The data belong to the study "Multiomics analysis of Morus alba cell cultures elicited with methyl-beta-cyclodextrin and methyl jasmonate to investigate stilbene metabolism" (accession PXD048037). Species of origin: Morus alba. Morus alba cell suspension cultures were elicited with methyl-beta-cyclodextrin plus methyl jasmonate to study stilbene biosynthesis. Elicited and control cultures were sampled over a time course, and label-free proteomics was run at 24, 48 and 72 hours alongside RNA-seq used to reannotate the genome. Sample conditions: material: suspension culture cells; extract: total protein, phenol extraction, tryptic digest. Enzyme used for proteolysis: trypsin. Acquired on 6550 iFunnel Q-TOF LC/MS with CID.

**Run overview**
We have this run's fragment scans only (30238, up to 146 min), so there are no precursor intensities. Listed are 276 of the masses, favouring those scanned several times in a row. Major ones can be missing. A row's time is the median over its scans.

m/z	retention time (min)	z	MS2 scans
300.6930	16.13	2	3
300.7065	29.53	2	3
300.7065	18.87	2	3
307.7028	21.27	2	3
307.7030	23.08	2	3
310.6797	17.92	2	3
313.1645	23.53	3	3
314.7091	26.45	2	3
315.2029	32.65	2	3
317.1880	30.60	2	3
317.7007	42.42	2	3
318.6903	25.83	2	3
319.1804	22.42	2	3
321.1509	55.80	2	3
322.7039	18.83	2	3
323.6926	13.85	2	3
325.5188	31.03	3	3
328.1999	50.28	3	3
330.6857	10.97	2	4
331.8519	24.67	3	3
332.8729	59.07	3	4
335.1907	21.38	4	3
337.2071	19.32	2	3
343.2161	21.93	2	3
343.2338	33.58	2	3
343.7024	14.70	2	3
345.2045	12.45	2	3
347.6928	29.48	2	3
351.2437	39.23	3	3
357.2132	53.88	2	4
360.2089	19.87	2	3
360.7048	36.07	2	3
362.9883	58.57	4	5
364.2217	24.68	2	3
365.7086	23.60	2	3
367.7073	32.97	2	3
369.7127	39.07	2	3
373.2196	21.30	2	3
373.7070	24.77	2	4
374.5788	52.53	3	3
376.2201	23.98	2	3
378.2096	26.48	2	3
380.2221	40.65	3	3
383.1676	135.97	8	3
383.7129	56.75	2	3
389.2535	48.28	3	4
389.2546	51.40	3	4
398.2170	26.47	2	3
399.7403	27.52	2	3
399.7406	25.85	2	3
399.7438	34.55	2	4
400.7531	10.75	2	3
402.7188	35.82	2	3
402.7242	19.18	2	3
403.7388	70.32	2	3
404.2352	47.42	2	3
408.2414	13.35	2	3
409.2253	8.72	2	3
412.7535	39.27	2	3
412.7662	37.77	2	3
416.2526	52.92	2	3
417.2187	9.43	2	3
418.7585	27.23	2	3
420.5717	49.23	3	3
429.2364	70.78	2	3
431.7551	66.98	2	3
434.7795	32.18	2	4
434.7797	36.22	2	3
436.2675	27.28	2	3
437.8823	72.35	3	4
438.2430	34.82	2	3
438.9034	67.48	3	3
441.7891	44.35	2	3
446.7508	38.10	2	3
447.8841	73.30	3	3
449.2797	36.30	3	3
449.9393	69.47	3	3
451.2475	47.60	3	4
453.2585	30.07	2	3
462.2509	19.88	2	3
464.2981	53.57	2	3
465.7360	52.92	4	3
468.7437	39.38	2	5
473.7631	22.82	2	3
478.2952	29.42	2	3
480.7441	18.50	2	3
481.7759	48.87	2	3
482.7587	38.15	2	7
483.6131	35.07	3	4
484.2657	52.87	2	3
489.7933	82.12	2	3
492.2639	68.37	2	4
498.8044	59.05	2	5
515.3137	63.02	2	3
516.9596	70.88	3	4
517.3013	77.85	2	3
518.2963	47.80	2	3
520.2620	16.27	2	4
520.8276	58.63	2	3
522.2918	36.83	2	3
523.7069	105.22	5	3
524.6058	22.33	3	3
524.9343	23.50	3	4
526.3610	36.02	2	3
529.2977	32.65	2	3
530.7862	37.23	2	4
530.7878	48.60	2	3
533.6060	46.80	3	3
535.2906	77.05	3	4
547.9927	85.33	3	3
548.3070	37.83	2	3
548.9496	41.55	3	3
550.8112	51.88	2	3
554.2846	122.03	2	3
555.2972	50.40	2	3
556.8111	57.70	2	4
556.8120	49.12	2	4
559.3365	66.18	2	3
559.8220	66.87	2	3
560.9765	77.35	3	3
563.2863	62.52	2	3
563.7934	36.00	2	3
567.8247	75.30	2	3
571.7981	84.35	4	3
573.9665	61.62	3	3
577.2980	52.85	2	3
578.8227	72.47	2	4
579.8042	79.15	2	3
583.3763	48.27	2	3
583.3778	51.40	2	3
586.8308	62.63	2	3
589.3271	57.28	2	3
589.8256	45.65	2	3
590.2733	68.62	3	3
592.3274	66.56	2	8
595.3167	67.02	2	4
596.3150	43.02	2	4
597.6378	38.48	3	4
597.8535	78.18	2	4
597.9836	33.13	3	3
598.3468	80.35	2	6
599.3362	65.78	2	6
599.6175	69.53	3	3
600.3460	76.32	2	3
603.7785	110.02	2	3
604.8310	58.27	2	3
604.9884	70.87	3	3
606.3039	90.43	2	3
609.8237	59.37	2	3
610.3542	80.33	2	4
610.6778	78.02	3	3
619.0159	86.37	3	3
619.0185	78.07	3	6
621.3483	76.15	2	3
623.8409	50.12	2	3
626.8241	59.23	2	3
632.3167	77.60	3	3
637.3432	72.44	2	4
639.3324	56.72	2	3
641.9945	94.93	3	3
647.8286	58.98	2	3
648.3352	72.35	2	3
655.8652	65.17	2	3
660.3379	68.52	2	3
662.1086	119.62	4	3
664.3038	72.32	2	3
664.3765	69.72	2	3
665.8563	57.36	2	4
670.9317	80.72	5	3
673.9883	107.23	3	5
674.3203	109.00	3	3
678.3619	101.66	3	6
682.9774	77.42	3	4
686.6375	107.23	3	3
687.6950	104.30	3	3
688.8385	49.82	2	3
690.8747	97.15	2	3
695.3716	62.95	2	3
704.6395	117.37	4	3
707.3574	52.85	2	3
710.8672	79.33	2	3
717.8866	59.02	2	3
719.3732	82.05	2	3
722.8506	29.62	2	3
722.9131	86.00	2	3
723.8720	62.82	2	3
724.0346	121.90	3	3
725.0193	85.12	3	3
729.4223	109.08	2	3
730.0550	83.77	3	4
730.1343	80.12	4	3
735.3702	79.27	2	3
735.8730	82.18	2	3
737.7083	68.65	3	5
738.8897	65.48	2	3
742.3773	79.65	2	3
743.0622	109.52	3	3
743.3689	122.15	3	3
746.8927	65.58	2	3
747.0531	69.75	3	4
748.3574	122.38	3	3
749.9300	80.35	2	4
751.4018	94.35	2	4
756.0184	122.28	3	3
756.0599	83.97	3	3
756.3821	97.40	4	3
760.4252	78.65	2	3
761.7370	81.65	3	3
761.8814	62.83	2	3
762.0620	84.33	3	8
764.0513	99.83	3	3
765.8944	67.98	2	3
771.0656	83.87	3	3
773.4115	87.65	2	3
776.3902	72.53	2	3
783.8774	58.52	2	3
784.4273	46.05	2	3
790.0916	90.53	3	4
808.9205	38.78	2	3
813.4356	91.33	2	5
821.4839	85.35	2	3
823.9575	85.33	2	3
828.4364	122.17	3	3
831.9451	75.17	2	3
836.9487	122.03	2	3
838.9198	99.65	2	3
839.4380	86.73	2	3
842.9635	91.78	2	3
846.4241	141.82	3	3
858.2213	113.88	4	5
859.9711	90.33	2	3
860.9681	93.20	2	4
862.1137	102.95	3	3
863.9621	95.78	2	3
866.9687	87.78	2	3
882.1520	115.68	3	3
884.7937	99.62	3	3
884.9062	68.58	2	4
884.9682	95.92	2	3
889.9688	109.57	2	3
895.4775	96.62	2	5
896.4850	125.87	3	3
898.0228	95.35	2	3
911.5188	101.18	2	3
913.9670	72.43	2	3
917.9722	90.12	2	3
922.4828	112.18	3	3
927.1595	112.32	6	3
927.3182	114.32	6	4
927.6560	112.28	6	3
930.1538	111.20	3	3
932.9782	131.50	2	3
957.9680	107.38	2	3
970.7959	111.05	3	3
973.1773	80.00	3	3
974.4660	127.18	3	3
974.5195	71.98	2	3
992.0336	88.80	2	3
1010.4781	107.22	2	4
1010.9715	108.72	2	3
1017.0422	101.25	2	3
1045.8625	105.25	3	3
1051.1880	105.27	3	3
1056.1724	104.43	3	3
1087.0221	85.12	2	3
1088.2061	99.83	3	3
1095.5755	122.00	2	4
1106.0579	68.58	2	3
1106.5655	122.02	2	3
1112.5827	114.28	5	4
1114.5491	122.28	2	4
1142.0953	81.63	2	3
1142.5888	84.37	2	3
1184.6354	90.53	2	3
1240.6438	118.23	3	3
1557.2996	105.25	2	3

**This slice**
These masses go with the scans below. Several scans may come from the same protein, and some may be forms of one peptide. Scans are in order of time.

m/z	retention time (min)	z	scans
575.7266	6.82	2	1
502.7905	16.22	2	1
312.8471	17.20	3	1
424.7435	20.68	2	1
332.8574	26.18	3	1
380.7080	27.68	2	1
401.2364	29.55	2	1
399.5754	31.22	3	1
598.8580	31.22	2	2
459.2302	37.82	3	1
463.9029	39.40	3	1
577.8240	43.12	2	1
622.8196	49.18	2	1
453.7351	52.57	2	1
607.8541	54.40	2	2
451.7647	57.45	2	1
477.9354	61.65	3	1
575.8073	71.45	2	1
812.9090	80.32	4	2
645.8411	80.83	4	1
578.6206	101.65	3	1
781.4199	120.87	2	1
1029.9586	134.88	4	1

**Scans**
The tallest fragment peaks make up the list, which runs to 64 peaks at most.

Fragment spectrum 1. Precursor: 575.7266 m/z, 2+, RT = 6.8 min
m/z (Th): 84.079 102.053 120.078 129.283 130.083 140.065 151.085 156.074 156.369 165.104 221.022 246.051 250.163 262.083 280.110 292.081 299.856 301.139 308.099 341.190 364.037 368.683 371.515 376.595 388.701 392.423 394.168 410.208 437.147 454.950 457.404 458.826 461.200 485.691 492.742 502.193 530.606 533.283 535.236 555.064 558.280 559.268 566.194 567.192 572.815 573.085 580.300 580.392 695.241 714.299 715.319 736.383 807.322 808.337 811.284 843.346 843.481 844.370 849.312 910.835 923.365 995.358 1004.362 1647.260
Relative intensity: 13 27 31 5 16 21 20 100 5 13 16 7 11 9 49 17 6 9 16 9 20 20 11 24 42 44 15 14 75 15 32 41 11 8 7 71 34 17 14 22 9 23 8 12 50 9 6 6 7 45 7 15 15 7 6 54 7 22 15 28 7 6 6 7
Peptide candidates: {"FC[+57.0215]EEEDGKH": "99%"}
Peak annotations: 156.074 y1; 437.147 b3; 502.193 y8^2; 843.346 y7; 280.110 a2; 714.299 y6; 120.078 imm F; 341.190 y3; 566.194 b4; 695.241 b5; 995.358 b8

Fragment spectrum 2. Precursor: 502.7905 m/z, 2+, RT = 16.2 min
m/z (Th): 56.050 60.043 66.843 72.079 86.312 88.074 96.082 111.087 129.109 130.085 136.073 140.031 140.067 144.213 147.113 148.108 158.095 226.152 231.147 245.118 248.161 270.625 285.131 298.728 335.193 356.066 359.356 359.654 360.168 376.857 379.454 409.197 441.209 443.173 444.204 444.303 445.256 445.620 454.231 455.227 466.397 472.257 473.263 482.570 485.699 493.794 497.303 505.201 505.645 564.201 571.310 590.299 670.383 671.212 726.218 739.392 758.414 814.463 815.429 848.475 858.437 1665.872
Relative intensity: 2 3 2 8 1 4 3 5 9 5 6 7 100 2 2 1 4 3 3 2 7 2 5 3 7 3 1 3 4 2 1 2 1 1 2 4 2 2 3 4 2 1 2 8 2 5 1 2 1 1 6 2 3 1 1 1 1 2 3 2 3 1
Peptide candidates: {"RSDIVVSTK": "99%"}
Peak annotations: 72.079 imm V; 335.193 y3; 248.161 y2; 571.310 b5; 130.085 y1-17; 493.794 parent-18^2; 455.227 b4-17; 670.383 b6; 848.475 y8; 147.113 y1; 472.257 b4

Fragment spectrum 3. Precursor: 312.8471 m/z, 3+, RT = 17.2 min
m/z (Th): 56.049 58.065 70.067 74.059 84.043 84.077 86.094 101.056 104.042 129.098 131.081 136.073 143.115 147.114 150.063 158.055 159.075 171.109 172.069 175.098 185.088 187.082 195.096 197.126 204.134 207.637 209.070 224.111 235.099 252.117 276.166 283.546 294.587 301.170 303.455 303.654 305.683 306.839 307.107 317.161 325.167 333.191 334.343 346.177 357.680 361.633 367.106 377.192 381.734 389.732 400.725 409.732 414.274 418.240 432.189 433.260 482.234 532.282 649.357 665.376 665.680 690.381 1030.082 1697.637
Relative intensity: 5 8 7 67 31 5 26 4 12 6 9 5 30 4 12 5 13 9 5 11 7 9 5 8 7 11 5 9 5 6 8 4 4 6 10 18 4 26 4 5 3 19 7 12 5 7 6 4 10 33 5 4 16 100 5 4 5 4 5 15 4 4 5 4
Peptide candidates: {"TGINHPLGK": "99%"}
Peak annotations: 418.240 y8^2; 74.059 y1^2; 389.732 y7^2; 86.094 imm L/I; 306.839 parent-18^3; 333.191 y6^2; 414.274 y4; 665.376 y6; 159.075 b2; 207.637 y4^2; 131.081 a2; 276.166 y5^2; 204.134 y2; 70.067 imm P; 147.114 y1; 409.732 y8-17^2

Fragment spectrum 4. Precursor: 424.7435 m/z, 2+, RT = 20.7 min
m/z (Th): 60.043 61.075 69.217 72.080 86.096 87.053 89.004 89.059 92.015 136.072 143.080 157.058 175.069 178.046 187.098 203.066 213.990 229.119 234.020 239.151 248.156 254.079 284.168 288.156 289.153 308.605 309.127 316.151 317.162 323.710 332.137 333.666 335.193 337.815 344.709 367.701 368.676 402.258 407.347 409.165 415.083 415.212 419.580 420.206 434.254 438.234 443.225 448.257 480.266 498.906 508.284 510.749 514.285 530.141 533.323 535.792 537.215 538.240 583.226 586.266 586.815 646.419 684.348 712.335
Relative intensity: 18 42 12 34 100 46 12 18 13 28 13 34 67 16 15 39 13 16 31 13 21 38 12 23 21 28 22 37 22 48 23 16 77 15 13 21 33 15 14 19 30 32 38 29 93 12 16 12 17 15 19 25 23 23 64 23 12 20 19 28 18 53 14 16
Against scan 2, the neutral mass is about 156.09 Da lighter. The peaks in common include that scan's y2 and y3. Shifted by that mass: that scan's b5 to 415.212 (b4 here), b6 to 514.285 (b5 here).
Peptide candidates: {"SDIVVSTK": "90%"}
Peak annotations: 86.096 imm L/I; 434.254 y4; 335.193 y3; 175.069 a2; 533.323 y5; 646.419 y6; 323.710 y6^2; 203.066 b2; 316.151 b3; 72.080 imm V; 415.212 b4; 514.285 b5; 288.156 a3; 248.156 y2; 60.043 imm S; 229.119 internal DI; 684.348 b7-18

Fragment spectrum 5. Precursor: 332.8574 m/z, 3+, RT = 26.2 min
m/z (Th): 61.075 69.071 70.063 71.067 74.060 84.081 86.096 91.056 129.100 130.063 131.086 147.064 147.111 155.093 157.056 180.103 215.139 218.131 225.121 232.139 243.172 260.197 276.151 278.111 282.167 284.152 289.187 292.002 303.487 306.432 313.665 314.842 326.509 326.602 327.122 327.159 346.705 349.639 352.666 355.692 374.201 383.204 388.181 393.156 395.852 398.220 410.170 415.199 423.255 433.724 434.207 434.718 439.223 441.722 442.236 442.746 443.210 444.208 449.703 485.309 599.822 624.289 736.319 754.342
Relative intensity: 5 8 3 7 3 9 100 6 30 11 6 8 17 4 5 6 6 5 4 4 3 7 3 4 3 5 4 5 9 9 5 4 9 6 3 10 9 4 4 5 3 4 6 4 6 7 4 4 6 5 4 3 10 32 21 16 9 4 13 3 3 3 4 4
Peptide candidates: {"IFHNPQIK": "90%"}
Peak annotations: 86.096 imm L/I; 442.236 y7^2; 147.111 y1; 84.081 imm K-17; 398.220 b3; 260.197 y2; 433.724 y7-17^2; 485.309 y4; 243.172 y2-17; 70.063 imm P; 74.060 y1^2

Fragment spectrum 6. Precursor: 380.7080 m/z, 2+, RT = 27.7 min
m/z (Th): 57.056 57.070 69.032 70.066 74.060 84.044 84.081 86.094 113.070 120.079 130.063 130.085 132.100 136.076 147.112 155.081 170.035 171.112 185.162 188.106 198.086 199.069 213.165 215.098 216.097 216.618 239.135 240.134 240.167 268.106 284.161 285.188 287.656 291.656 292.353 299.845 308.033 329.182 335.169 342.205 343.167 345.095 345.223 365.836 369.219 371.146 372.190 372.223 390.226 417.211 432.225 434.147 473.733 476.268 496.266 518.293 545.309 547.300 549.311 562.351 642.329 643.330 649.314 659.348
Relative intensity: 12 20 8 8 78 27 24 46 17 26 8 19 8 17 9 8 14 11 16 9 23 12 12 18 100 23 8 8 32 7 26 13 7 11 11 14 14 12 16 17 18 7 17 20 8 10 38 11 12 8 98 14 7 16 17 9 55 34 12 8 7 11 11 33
Peptide candidates: {"TNIPGMK": "90%"}
Peak annotations: 216.097 b2; 432.225 y4; 74.060 a1; 545.309 y5; 86.094 imm L/I; 372.190 parent-17^2; 659.348 y6; 84.081 imm K-17; 216.618 y4^2; 198.086 b2-18; 130.085 y1-17; 335.169 y3; 329.182 b3; 199.069 b2-17; 188.106 a2; 147.112 y1; 155.081 internal PG; 70.066 imm P; 642.329 y6-17

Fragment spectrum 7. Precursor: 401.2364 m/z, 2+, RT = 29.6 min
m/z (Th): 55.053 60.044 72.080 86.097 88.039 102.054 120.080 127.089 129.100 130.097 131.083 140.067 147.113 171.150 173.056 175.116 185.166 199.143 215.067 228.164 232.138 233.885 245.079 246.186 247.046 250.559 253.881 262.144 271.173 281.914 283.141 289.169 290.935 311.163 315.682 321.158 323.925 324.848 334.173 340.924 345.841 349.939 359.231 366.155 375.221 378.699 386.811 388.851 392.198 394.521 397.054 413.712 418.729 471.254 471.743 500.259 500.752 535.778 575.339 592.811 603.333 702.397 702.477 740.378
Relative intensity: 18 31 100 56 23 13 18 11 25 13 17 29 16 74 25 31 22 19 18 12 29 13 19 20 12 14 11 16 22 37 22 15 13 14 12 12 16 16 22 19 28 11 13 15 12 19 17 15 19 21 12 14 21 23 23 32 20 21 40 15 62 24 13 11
Peptide candidates: {"VVDELVK": "75%", "VVDDLLK": "15%"}
Another sequence also explains some of the peaks.
Peak annotations for the first candidate: 72.080 imm V; 171.150 a2; 603.333 y5; 86.097 imm L/I; 702.397 y6; 88.039 imm D; 246.186 y2; 199.143 b2; 147.113 y1; 102.054 imm E

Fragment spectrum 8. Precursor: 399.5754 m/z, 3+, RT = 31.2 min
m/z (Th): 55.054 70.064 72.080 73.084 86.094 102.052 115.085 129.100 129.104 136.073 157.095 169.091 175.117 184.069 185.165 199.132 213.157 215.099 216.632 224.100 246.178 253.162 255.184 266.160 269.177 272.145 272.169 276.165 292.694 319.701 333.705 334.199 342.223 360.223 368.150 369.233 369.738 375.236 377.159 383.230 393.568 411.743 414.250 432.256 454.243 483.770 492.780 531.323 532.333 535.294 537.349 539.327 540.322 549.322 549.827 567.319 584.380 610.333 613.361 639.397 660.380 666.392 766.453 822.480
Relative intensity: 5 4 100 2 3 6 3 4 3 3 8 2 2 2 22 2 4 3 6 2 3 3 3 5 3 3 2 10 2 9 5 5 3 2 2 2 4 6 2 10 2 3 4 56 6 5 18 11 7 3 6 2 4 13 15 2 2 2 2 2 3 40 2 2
Peptide candidates: {"VIRPAEVGVTR": "99%"}
Peak annotations: 72.080 imm V; 432.256 y4; 666.392 b6; 185.165 a2; 492.780 y9^2; 549.827 y10^2 13C; 549.322 y10^2; 531.323 y5; 276.165 y2; 383.230 b7^2; 157.095 internal VG; 375.236 y3; 216.632 y4^2; 537.349 b5; 483.770 y9-18^2; 333.705 b6^2; 213.157 b2; 540.322 y10-18^2; 129.100 internal VG-28; 70.064 imm P; 414.250 y4-18; 86.094 imm L/I; 411.743 b8^2; 269.177 b5^2; 393.568 parent-18^3; 73.084 imm V 13C; 822.480 b8; 175.117 y1

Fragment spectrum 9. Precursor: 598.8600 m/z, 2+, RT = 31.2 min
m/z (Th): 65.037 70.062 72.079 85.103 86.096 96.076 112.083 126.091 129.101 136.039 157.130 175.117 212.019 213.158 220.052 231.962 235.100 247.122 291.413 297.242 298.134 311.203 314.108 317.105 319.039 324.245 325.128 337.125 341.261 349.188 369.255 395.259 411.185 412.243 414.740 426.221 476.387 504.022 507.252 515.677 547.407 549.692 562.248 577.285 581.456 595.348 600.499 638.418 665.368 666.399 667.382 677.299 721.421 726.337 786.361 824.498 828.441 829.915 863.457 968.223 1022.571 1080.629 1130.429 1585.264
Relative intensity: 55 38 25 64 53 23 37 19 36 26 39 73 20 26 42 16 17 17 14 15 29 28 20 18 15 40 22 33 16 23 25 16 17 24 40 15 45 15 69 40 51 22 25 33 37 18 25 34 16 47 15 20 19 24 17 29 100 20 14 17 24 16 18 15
Same neutral mass as scan 8, at another charge and at about the same time. The peaks in common include that scan's b2, b6 and y1.
Peptide candidates: {"VIRPAEVGVTR": "90%"}
Peak annotations: 828.441 y8; 175.117 y1; 86.096 imm L/I; 666.399 b6; 414.740 y8^2; 70.062 imm P; 298.134 internal PAE; 213.158 b2; 369.255 b3; 72.079 imm V; 1022.571 b10; 1080.629 y10-17; 341.261 a3

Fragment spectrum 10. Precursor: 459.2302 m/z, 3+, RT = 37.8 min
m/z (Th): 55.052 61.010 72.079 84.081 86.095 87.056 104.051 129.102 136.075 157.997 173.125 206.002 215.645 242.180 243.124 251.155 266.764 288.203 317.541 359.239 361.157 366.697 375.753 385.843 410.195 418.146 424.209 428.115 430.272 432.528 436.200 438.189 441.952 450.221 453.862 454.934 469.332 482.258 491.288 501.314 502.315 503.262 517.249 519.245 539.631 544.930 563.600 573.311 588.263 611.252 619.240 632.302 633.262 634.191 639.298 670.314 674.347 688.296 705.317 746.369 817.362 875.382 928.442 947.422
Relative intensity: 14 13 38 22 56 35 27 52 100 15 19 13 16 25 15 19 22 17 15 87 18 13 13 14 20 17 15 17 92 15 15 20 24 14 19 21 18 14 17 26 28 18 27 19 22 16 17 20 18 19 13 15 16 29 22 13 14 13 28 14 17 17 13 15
Peptide candidates: {"LKEMEDEAAALR": "80%"}
Peak annotations: 430.272 y4; 359.239 y3; 86.095 imm L/I; 104.051 imm M; 501.314 y5; 84.081 imm K-17; 438.189 b7^2; 875.382 b7; 288.203 y2; 215.645 y4^2; 243.124 b4-17^2

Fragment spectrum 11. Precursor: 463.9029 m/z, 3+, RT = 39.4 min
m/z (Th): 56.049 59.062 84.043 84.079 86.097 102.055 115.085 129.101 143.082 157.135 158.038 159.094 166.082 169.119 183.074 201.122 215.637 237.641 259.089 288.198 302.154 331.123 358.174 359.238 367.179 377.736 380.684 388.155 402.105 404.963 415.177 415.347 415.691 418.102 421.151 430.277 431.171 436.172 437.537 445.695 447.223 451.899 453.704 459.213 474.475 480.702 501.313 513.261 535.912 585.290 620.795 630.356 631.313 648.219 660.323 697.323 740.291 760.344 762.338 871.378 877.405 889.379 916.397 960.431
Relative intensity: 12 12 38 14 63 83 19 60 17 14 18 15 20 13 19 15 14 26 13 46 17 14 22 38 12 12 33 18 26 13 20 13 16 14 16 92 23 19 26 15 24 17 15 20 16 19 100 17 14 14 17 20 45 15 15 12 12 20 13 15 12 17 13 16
Peptide candidates: unassigned

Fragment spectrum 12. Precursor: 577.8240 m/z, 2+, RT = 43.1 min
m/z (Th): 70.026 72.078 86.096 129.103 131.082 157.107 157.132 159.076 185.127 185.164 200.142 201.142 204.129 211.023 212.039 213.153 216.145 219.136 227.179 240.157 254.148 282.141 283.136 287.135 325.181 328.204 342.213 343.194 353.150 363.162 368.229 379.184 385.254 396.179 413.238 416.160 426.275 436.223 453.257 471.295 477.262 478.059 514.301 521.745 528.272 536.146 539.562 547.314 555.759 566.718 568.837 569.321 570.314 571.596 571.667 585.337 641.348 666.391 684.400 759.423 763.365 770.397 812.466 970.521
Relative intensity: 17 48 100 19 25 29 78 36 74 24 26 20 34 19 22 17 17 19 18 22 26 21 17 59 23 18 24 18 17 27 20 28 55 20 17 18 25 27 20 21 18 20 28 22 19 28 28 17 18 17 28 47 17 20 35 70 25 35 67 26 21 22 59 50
Peptide candidates: {"ALGTQVAEPLR": "90%"}
Peak annotations: 86.096 imm L/I; 157.132 a2; 185.127 b2; 585.337 y5; 684.400 y6; 287.135 internal GTQ; 812.466 y7; 385.254 y3; 970.521 y9; 72.078 imm V; 569.321 parent-17^2; 159.076 internal GT; 666.391 y6-18; 157.107 y1-18; 514.301 y4; 641.348 b7; 131.082 internal GT-28; 325.181 b4-18; 770.397 b8; 368.229 y3-17; 477.262 y9-17^2; 343.194 b4; 570.314 b6

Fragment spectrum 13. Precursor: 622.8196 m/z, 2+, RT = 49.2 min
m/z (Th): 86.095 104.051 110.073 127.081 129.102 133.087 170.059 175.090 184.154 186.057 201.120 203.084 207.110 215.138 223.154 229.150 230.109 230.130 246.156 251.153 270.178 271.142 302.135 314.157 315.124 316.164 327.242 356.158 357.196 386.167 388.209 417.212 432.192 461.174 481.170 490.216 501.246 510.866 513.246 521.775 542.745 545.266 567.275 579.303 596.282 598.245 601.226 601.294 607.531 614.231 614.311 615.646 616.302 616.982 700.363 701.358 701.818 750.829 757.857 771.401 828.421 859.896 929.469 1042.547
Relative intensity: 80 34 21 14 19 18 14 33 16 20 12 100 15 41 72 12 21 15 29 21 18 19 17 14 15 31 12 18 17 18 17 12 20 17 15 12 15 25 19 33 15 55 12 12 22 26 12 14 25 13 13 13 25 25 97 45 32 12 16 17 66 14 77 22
Peptide candidates: {"AM[+15.9949]VVGAPLEDAR": "90%"}
Peak annotations: 700.363 y6; 86.095 imm L/I; 828.421 y8; 104.051 imm M; 246.156 y2; 771.401 y7; 614.311 parent-17^2; 417.212 b4

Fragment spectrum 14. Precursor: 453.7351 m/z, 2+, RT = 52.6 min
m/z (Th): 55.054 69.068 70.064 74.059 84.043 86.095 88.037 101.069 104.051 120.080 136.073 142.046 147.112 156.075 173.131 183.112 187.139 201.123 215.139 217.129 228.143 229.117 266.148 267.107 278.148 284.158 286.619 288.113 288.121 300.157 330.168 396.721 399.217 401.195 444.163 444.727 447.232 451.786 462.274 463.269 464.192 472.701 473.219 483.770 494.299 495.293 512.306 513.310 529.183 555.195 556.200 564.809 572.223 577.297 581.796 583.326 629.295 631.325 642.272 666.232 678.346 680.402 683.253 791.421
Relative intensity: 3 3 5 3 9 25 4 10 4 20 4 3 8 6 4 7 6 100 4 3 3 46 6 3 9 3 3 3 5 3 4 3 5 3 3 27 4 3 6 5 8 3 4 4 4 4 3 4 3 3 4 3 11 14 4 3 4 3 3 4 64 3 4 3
Peptide candidates: {"DLTDALMK": "99%"}
Peak annotations: 201.123 a2; 678.346 y6; 229.117 b2; 444.727 parent-18^2; 86.095 imm L/I; 577.297 y5; 278.148 y2; 147.112 y1; 462.274 y4; 104.051 imm M; 215.139 internal LT; 330.168 b3; 74.059 imm T; 791.421 y7

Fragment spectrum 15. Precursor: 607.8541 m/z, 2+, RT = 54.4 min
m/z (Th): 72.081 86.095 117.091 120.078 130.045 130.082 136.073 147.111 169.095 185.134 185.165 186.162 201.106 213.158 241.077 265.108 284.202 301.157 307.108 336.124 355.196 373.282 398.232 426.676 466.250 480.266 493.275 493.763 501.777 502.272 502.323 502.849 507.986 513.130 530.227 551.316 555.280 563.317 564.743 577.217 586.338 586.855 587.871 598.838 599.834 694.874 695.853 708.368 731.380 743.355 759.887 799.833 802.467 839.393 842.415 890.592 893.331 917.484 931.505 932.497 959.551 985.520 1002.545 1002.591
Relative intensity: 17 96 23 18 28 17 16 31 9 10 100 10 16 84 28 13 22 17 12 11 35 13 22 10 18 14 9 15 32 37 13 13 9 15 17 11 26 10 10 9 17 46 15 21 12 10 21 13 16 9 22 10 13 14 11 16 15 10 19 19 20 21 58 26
Peptide candidates: {"LVAEK[+43.0058]EELLK": "85%"}
Peak annotations: 185.165 a2; 86.095 imm L/I; 213.158 b2; 1002.545 y8; 501.777 y8^2; 147.111 y1; 284.202 b3; 598.838 parent-18^2; 985.520 y8-17; 931.505 y7; 466.250 y7^2; 72.081 imm V; 802.467 y6; 502.323 y4; 373.282 y3; 842.415 b7; 551.316 y9^2

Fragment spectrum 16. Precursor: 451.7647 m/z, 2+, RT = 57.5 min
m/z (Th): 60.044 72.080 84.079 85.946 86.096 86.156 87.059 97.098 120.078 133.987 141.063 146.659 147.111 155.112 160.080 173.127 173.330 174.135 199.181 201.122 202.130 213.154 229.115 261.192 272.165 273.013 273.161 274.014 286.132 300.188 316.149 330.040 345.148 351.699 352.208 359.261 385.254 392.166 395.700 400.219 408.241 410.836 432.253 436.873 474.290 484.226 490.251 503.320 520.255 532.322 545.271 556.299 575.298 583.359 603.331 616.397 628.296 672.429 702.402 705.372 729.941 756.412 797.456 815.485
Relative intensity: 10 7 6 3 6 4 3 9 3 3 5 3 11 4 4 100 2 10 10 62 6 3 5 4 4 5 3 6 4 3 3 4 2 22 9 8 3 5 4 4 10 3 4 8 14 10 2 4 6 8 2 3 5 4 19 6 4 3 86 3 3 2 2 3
Peptide candidates: {"SLVEDVLK": "98%"}
Peak annotations: 173.127 a2; 702.402 y6; 201.122 b2; 351.699 y6^2; 603.331 y5; 474.290 y4; 147.111 y1; 408.241 y7^2; 60.044 a1; 359.261 y3; 72.080 imm V; 84.079 imm K-17; 86.096 imm L/I; 229.115 internal VE; 815.485 y7; 300.188 b3; 797.456 y7-18; 756.412 b7

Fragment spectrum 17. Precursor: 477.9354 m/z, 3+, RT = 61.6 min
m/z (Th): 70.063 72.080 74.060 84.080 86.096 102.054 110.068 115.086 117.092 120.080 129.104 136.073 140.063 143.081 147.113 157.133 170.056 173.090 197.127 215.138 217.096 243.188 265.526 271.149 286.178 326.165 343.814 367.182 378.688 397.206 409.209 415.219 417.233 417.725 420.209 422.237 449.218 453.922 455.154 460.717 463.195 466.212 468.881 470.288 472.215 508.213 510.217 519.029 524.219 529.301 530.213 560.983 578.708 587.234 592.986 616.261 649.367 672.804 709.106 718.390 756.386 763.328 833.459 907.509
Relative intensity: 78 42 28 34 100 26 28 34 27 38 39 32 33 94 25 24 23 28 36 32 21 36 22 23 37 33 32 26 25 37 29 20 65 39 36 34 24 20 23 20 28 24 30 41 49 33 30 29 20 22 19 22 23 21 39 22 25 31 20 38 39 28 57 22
Peptide candidates: {"EITALAPSSMK[+43.0058]IK": "30%", "EITALAPSSMKIK[+43.0058]": "5%"}
Too few site-determining ions to place the modification firmly.
Peak annotations for the first candidate: 86.096 imm L/I; 70.063 imm P; 417.233 y7^2; 833.459 y7; 129.104 y1-18; 718.390 y6-18; 397.206 b4-18; 286.178 internal ITA; 84.080 imm K-17; 326.165 b3-18; 215.138 a2; 74.060 y1^2; 102.054 a1; 147.113 y1; 649.367 y5; 415.219 b4

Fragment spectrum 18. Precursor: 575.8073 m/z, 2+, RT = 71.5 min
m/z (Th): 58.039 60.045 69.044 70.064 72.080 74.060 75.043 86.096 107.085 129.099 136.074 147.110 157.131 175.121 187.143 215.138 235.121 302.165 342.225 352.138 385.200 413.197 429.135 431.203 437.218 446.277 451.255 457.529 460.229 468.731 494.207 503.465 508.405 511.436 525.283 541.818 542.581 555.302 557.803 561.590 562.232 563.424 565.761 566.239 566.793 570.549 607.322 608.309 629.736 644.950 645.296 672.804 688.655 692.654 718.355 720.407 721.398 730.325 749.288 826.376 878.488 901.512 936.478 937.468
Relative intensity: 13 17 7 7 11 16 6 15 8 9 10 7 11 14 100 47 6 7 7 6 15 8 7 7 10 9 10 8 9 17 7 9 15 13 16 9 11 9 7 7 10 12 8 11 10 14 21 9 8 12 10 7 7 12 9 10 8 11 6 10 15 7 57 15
Peptide candidates: {"TLSELGLFDR": "99%"}
Peak annotations: 187.143 a2; 936.478 y8; 215.138 b2; 607.322 y5; 60.045 imm S; 74.060 a1; 525.283 y9^2; 86.096 imm L/I; 175.121 y1; 566.793 parent-18^2; 720.407 y6; 437.218 y3; 460.229 y8-17^2; 413.197 b4-18; 302.165 b3

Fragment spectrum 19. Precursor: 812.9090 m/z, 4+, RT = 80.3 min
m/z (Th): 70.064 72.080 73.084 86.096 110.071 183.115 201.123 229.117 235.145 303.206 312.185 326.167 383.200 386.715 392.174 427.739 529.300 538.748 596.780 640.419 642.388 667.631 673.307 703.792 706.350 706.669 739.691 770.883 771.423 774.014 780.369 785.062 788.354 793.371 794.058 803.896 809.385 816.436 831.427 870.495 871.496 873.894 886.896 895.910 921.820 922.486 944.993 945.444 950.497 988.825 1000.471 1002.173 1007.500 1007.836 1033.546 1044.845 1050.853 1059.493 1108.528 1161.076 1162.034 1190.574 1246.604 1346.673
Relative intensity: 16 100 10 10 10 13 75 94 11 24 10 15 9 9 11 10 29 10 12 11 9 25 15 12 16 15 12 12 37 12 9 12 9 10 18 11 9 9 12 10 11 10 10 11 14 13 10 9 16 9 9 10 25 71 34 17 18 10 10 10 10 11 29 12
Peptide candidates: {"VEGNSATVGITDHAQDHLGDVVYVELPEVGK": "90%"}
Peak annotations: 72.080 imm V; 229.117 b2; 201.123 a2; 1007.836 y29^3 13C; 771.423 y7; 1033.546 y9; 529.300 y5; 1007.500 y29^3; 303.206 y3; 950.497 y27^3; 70.064 imm P; 673.307 b20^3; 1108.528 b22^2; 870.495 y8; 86.096 imm L/I; 73.084 imm V 13C; 110.071 imm H; 1161.076 y21^2; 1000.471 b20-18^2; 642.388 y6

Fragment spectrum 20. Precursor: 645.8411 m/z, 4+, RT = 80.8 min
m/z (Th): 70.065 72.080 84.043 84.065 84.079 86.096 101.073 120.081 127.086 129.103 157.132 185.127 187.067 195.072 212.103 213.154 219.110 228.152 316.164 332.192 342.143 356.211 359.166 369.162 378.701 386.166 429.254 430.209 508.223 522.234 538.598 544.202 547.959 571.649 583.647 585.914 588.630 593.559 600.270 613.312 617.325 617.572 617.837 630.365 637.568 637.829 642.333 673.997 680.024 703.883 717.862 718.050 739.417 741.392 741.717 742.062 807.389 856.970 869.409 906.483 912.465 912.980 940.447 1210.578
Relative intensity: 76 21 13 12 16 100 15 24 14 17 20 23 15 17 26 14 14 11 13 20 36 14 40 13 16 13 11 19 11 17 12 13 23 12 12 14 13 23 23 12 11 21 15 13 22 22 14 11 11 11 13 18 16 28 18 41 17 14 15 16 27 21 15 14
Peptide candidates: {"NPFAIITPLHASHIQAALYC[+57.0215]SQK": "90%"}
Peak annotations: 86.096 imm L/I; 70.065 imm P; 359.166 b3; 342.143 b3-17; 741.392 y20^3; 912.465 y16^2; 212.103 b2; 120.081 imm F; 617.572 y22^4 13C; 430.209 b4; 807.389 y14^2; 129.103 y1-18; 522.234 y4; 84.079 imm K-17; 739.417 b7-18; 940.447 y8; 869.409 y7; 642.333 y17^3; 84.043 imm Q-17; 316.164 internal PFA; 538.598 y14^3; 680.024 y18^3; 617.325 y22^4; 508.223 internal ALYC[+57.0215]

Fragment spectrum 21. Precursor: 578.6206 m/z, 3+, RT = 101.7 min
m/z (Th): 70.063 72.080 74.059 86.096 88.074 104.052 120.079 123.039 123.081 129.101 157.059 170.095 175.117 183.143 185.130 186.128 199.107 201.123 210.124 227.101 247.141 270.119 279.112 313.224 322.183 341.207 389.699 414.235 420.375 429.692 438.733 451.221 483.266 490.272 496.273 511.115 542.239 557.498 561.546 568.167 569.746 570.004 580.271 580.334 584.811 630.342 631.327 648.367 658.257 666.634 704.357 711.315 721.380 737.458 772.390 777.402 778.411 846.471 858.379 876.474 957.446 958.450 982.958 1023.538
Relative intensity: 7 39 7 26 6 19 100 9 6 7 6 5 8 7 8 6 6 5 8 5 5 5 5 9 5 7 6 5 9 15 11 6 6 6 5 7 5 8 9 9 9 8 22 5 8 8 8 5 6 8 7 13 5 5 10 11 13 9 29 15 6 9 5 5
Peptide candidates: {"RPASAFFVFMEEFR": "99%"}
Peak annotations: 120.079 imm F; 72.080 imm V; 858.379 y6; 580.271 y4; 104.052 imm M; 876.474 b8; 429.692 y6^2; 711.315 y5; 777.402 b7; 438.733 b8^2; 175.117 y1; 70.063 imm P; 483.266 b5; 957.446 y7; 322.183 y2; 1023.538 b9

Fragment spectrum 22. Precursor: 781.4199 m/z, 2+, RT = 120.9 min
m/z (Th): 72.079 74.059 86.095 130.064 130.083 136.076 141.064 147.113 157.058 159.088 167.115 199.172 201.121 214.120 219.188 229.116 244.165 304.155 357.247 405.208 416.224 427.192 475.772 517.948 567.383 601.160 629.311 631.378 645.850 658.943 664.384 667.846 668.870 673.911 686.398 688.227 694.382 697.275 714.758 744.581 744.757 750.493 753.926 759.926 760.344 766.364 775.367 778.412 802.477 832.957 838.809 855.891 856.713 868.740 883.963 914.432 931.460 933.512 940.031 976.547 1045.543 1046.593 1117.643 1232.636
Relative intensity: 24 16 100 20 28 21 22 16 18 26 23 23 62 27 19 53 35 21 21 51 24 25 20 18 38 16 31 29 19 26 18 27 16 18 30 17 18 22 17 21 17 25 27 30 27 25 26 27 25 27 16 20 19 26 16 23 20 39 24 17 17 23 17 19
Against scan 14, the neutral mass is about 655.37 Da heavier. Recurring here: scan 14's b2. Shifted by that mass: that scan's y1 to 802.477 (y6 here), y2 to 933.512 (y7 here), y4 to 1117.643 (y9 here).
Peptide candidates: {"DLTDALMK[+43.0058]ILTER": "90%"}
Peak annotations: 86.095 imm L/I; 201.121 a2; 229.116 b2; 405.208 y3; 933.512 y7; 629.311 b6; 631.378 y5; 760.344 b7; 802.477 y6; 1046.593 y8; 914.432 b8-17; 931.460 b8; 1117.643 y9; 74.059 imm T

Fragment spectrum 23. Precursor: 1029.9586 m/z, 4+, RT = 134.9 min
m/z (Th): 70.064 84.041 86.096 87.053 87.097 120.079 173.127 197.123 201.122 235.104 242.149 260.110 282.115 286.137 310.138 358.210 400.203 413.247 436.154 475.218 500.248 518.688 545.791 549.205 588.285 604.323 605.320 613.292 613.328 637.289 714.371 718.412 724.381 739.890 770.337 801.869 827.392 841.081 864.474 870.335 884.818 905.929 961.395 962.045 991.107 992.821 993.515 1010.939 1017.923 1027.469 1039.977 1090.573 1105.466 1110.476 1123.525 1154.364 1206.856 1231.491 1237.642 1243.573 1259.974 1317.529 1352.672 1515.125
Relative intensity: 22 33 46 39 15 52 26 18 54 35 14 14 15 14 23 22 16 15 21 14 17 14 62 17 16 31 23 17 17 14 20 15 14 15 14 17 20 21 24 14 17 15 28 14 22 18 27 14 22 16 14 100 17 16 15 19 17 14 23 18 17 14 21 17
Peptide candidates: unassigned

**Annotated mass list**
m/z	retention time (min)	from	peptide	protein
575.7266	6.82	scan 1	FC[+57.0215]EEEDGKH	Glycine cleavage system H protein (W9RF35)
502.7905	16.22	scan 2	RSDIVVSTK	Probable voltage-gated potassium channel subunit beta (W9R938)
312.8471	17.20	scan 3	TGINHPLGK	3-dehydroquinate synthase, chloroplastic (W9SKI7)
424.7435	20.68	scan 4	SDIVVSTK	Probable voltage-gated potassium channel subunit beta (W9R938)
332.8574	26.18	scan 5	IFHNPQIK	Calcium homeostasis endoplasmic reticulum protein (W9SK86)
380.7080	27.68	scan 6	TNIPGMK	Polyadenylate-binding protein 2 (W9S1J9)
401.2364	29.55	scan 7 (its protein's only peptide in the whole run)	VVDELVK (uncertain)	Pentatricopeptide repeat-containing protein (W9RFU4), if the peptide is right (rests on one peptide)
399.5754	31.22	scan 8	VIRPAEVGVTR	Mitochondrial pyruvate carrier (W9R8X9)
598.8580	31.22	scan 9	VIRPAEVGVTR	Mitochondrial pyruvate carrier (W9R8X9)
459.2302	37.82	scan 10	LKEMEDEAAALR (uncertain)	a variant or close relative of Polyadenylate-binding protein 2 (W9S1J9), if the peptide is right
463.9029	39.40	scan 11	no label	-
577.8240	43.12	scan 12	ALGTQVAEPLR	SH3 domain-containing protein (W9SFI3)
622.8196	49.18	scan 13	AM[+15.9949]VVGAPLEDAR	SH3 domain-containing protein (W9SFI3)
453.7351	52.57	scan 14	DLTDALMK	Actin-7 (W9REV6)
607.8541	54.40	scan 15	LVAEK[+43.0058]EELLK	Mitochondrial pyruvate carrier (W9R8X9)
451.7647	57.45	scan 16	SLVEDVLK	Probable voltage-gated potassium channel subunit beta (W9R938)
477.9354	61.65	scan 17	EITALAPSSMK[+43.0058]IK (only a guess)	Actin-7 (W9REV6), if the peptide is right
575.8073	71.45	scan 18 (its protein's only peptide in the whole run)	TLSELGLFDR	UBX domain-containing protein 4 (W9RFC9) (rests on one peptide)
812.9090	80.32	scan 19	VEGNSATVGITDHAQDHLGDVVYVELPEVGK	Glycine cleavage system H protein (W9RF35)
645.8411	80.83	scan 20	NPFAIITPLHASHIQAALYC[+57.0215]SQK	DA protein (A0A6C0TJ96)
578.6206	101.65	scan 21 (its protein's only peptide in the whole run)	RPASAFFVFMEEFR	High mobility group B protein 2 (W9RJ53) (rests on one peptide)
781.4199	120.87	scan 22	DLTDALMK[+43.0058]ILTER	Actin-7 (W9REV6)
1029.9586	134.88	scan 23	no label	-

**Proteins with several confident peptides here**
- Scans 1 and 19: 2 peptides of Glycine cleavage system H protein (L484_009633, W9RF35, Morus notabilis). These scans cover residues 42-72 and 147-155 of its 155 residues.
- Scans 2, 4 and 16: 3 peptides of Probable voltage-gated potassium channel subunit beta (L484_017907, W9R938, Morus notabilis). These scans cover residues 74-82 and 242-249 of its 399 residues.
- Scans 8, 9 and 15: 2 peptides of Mitochondrial pyruvate carrier (L484_012453, W9R8X9, Morus notabilis). These scans cover residues 228-237 and 385-395 of its 405 residues.
- Scans 12 and 13: 2 peptides of SH3 domain-containing protein (L484_019422, W9SFI3, Morus notabilis). These scans cover residues 119-141 of its 349 residues.
- Scans 14 and 22: 2 peptides of Actin-7 (L484_007901, W9REV6, Morus notabilis). These scans cover residues 186-198 of its 377 residues. Scan 17 may belong here too.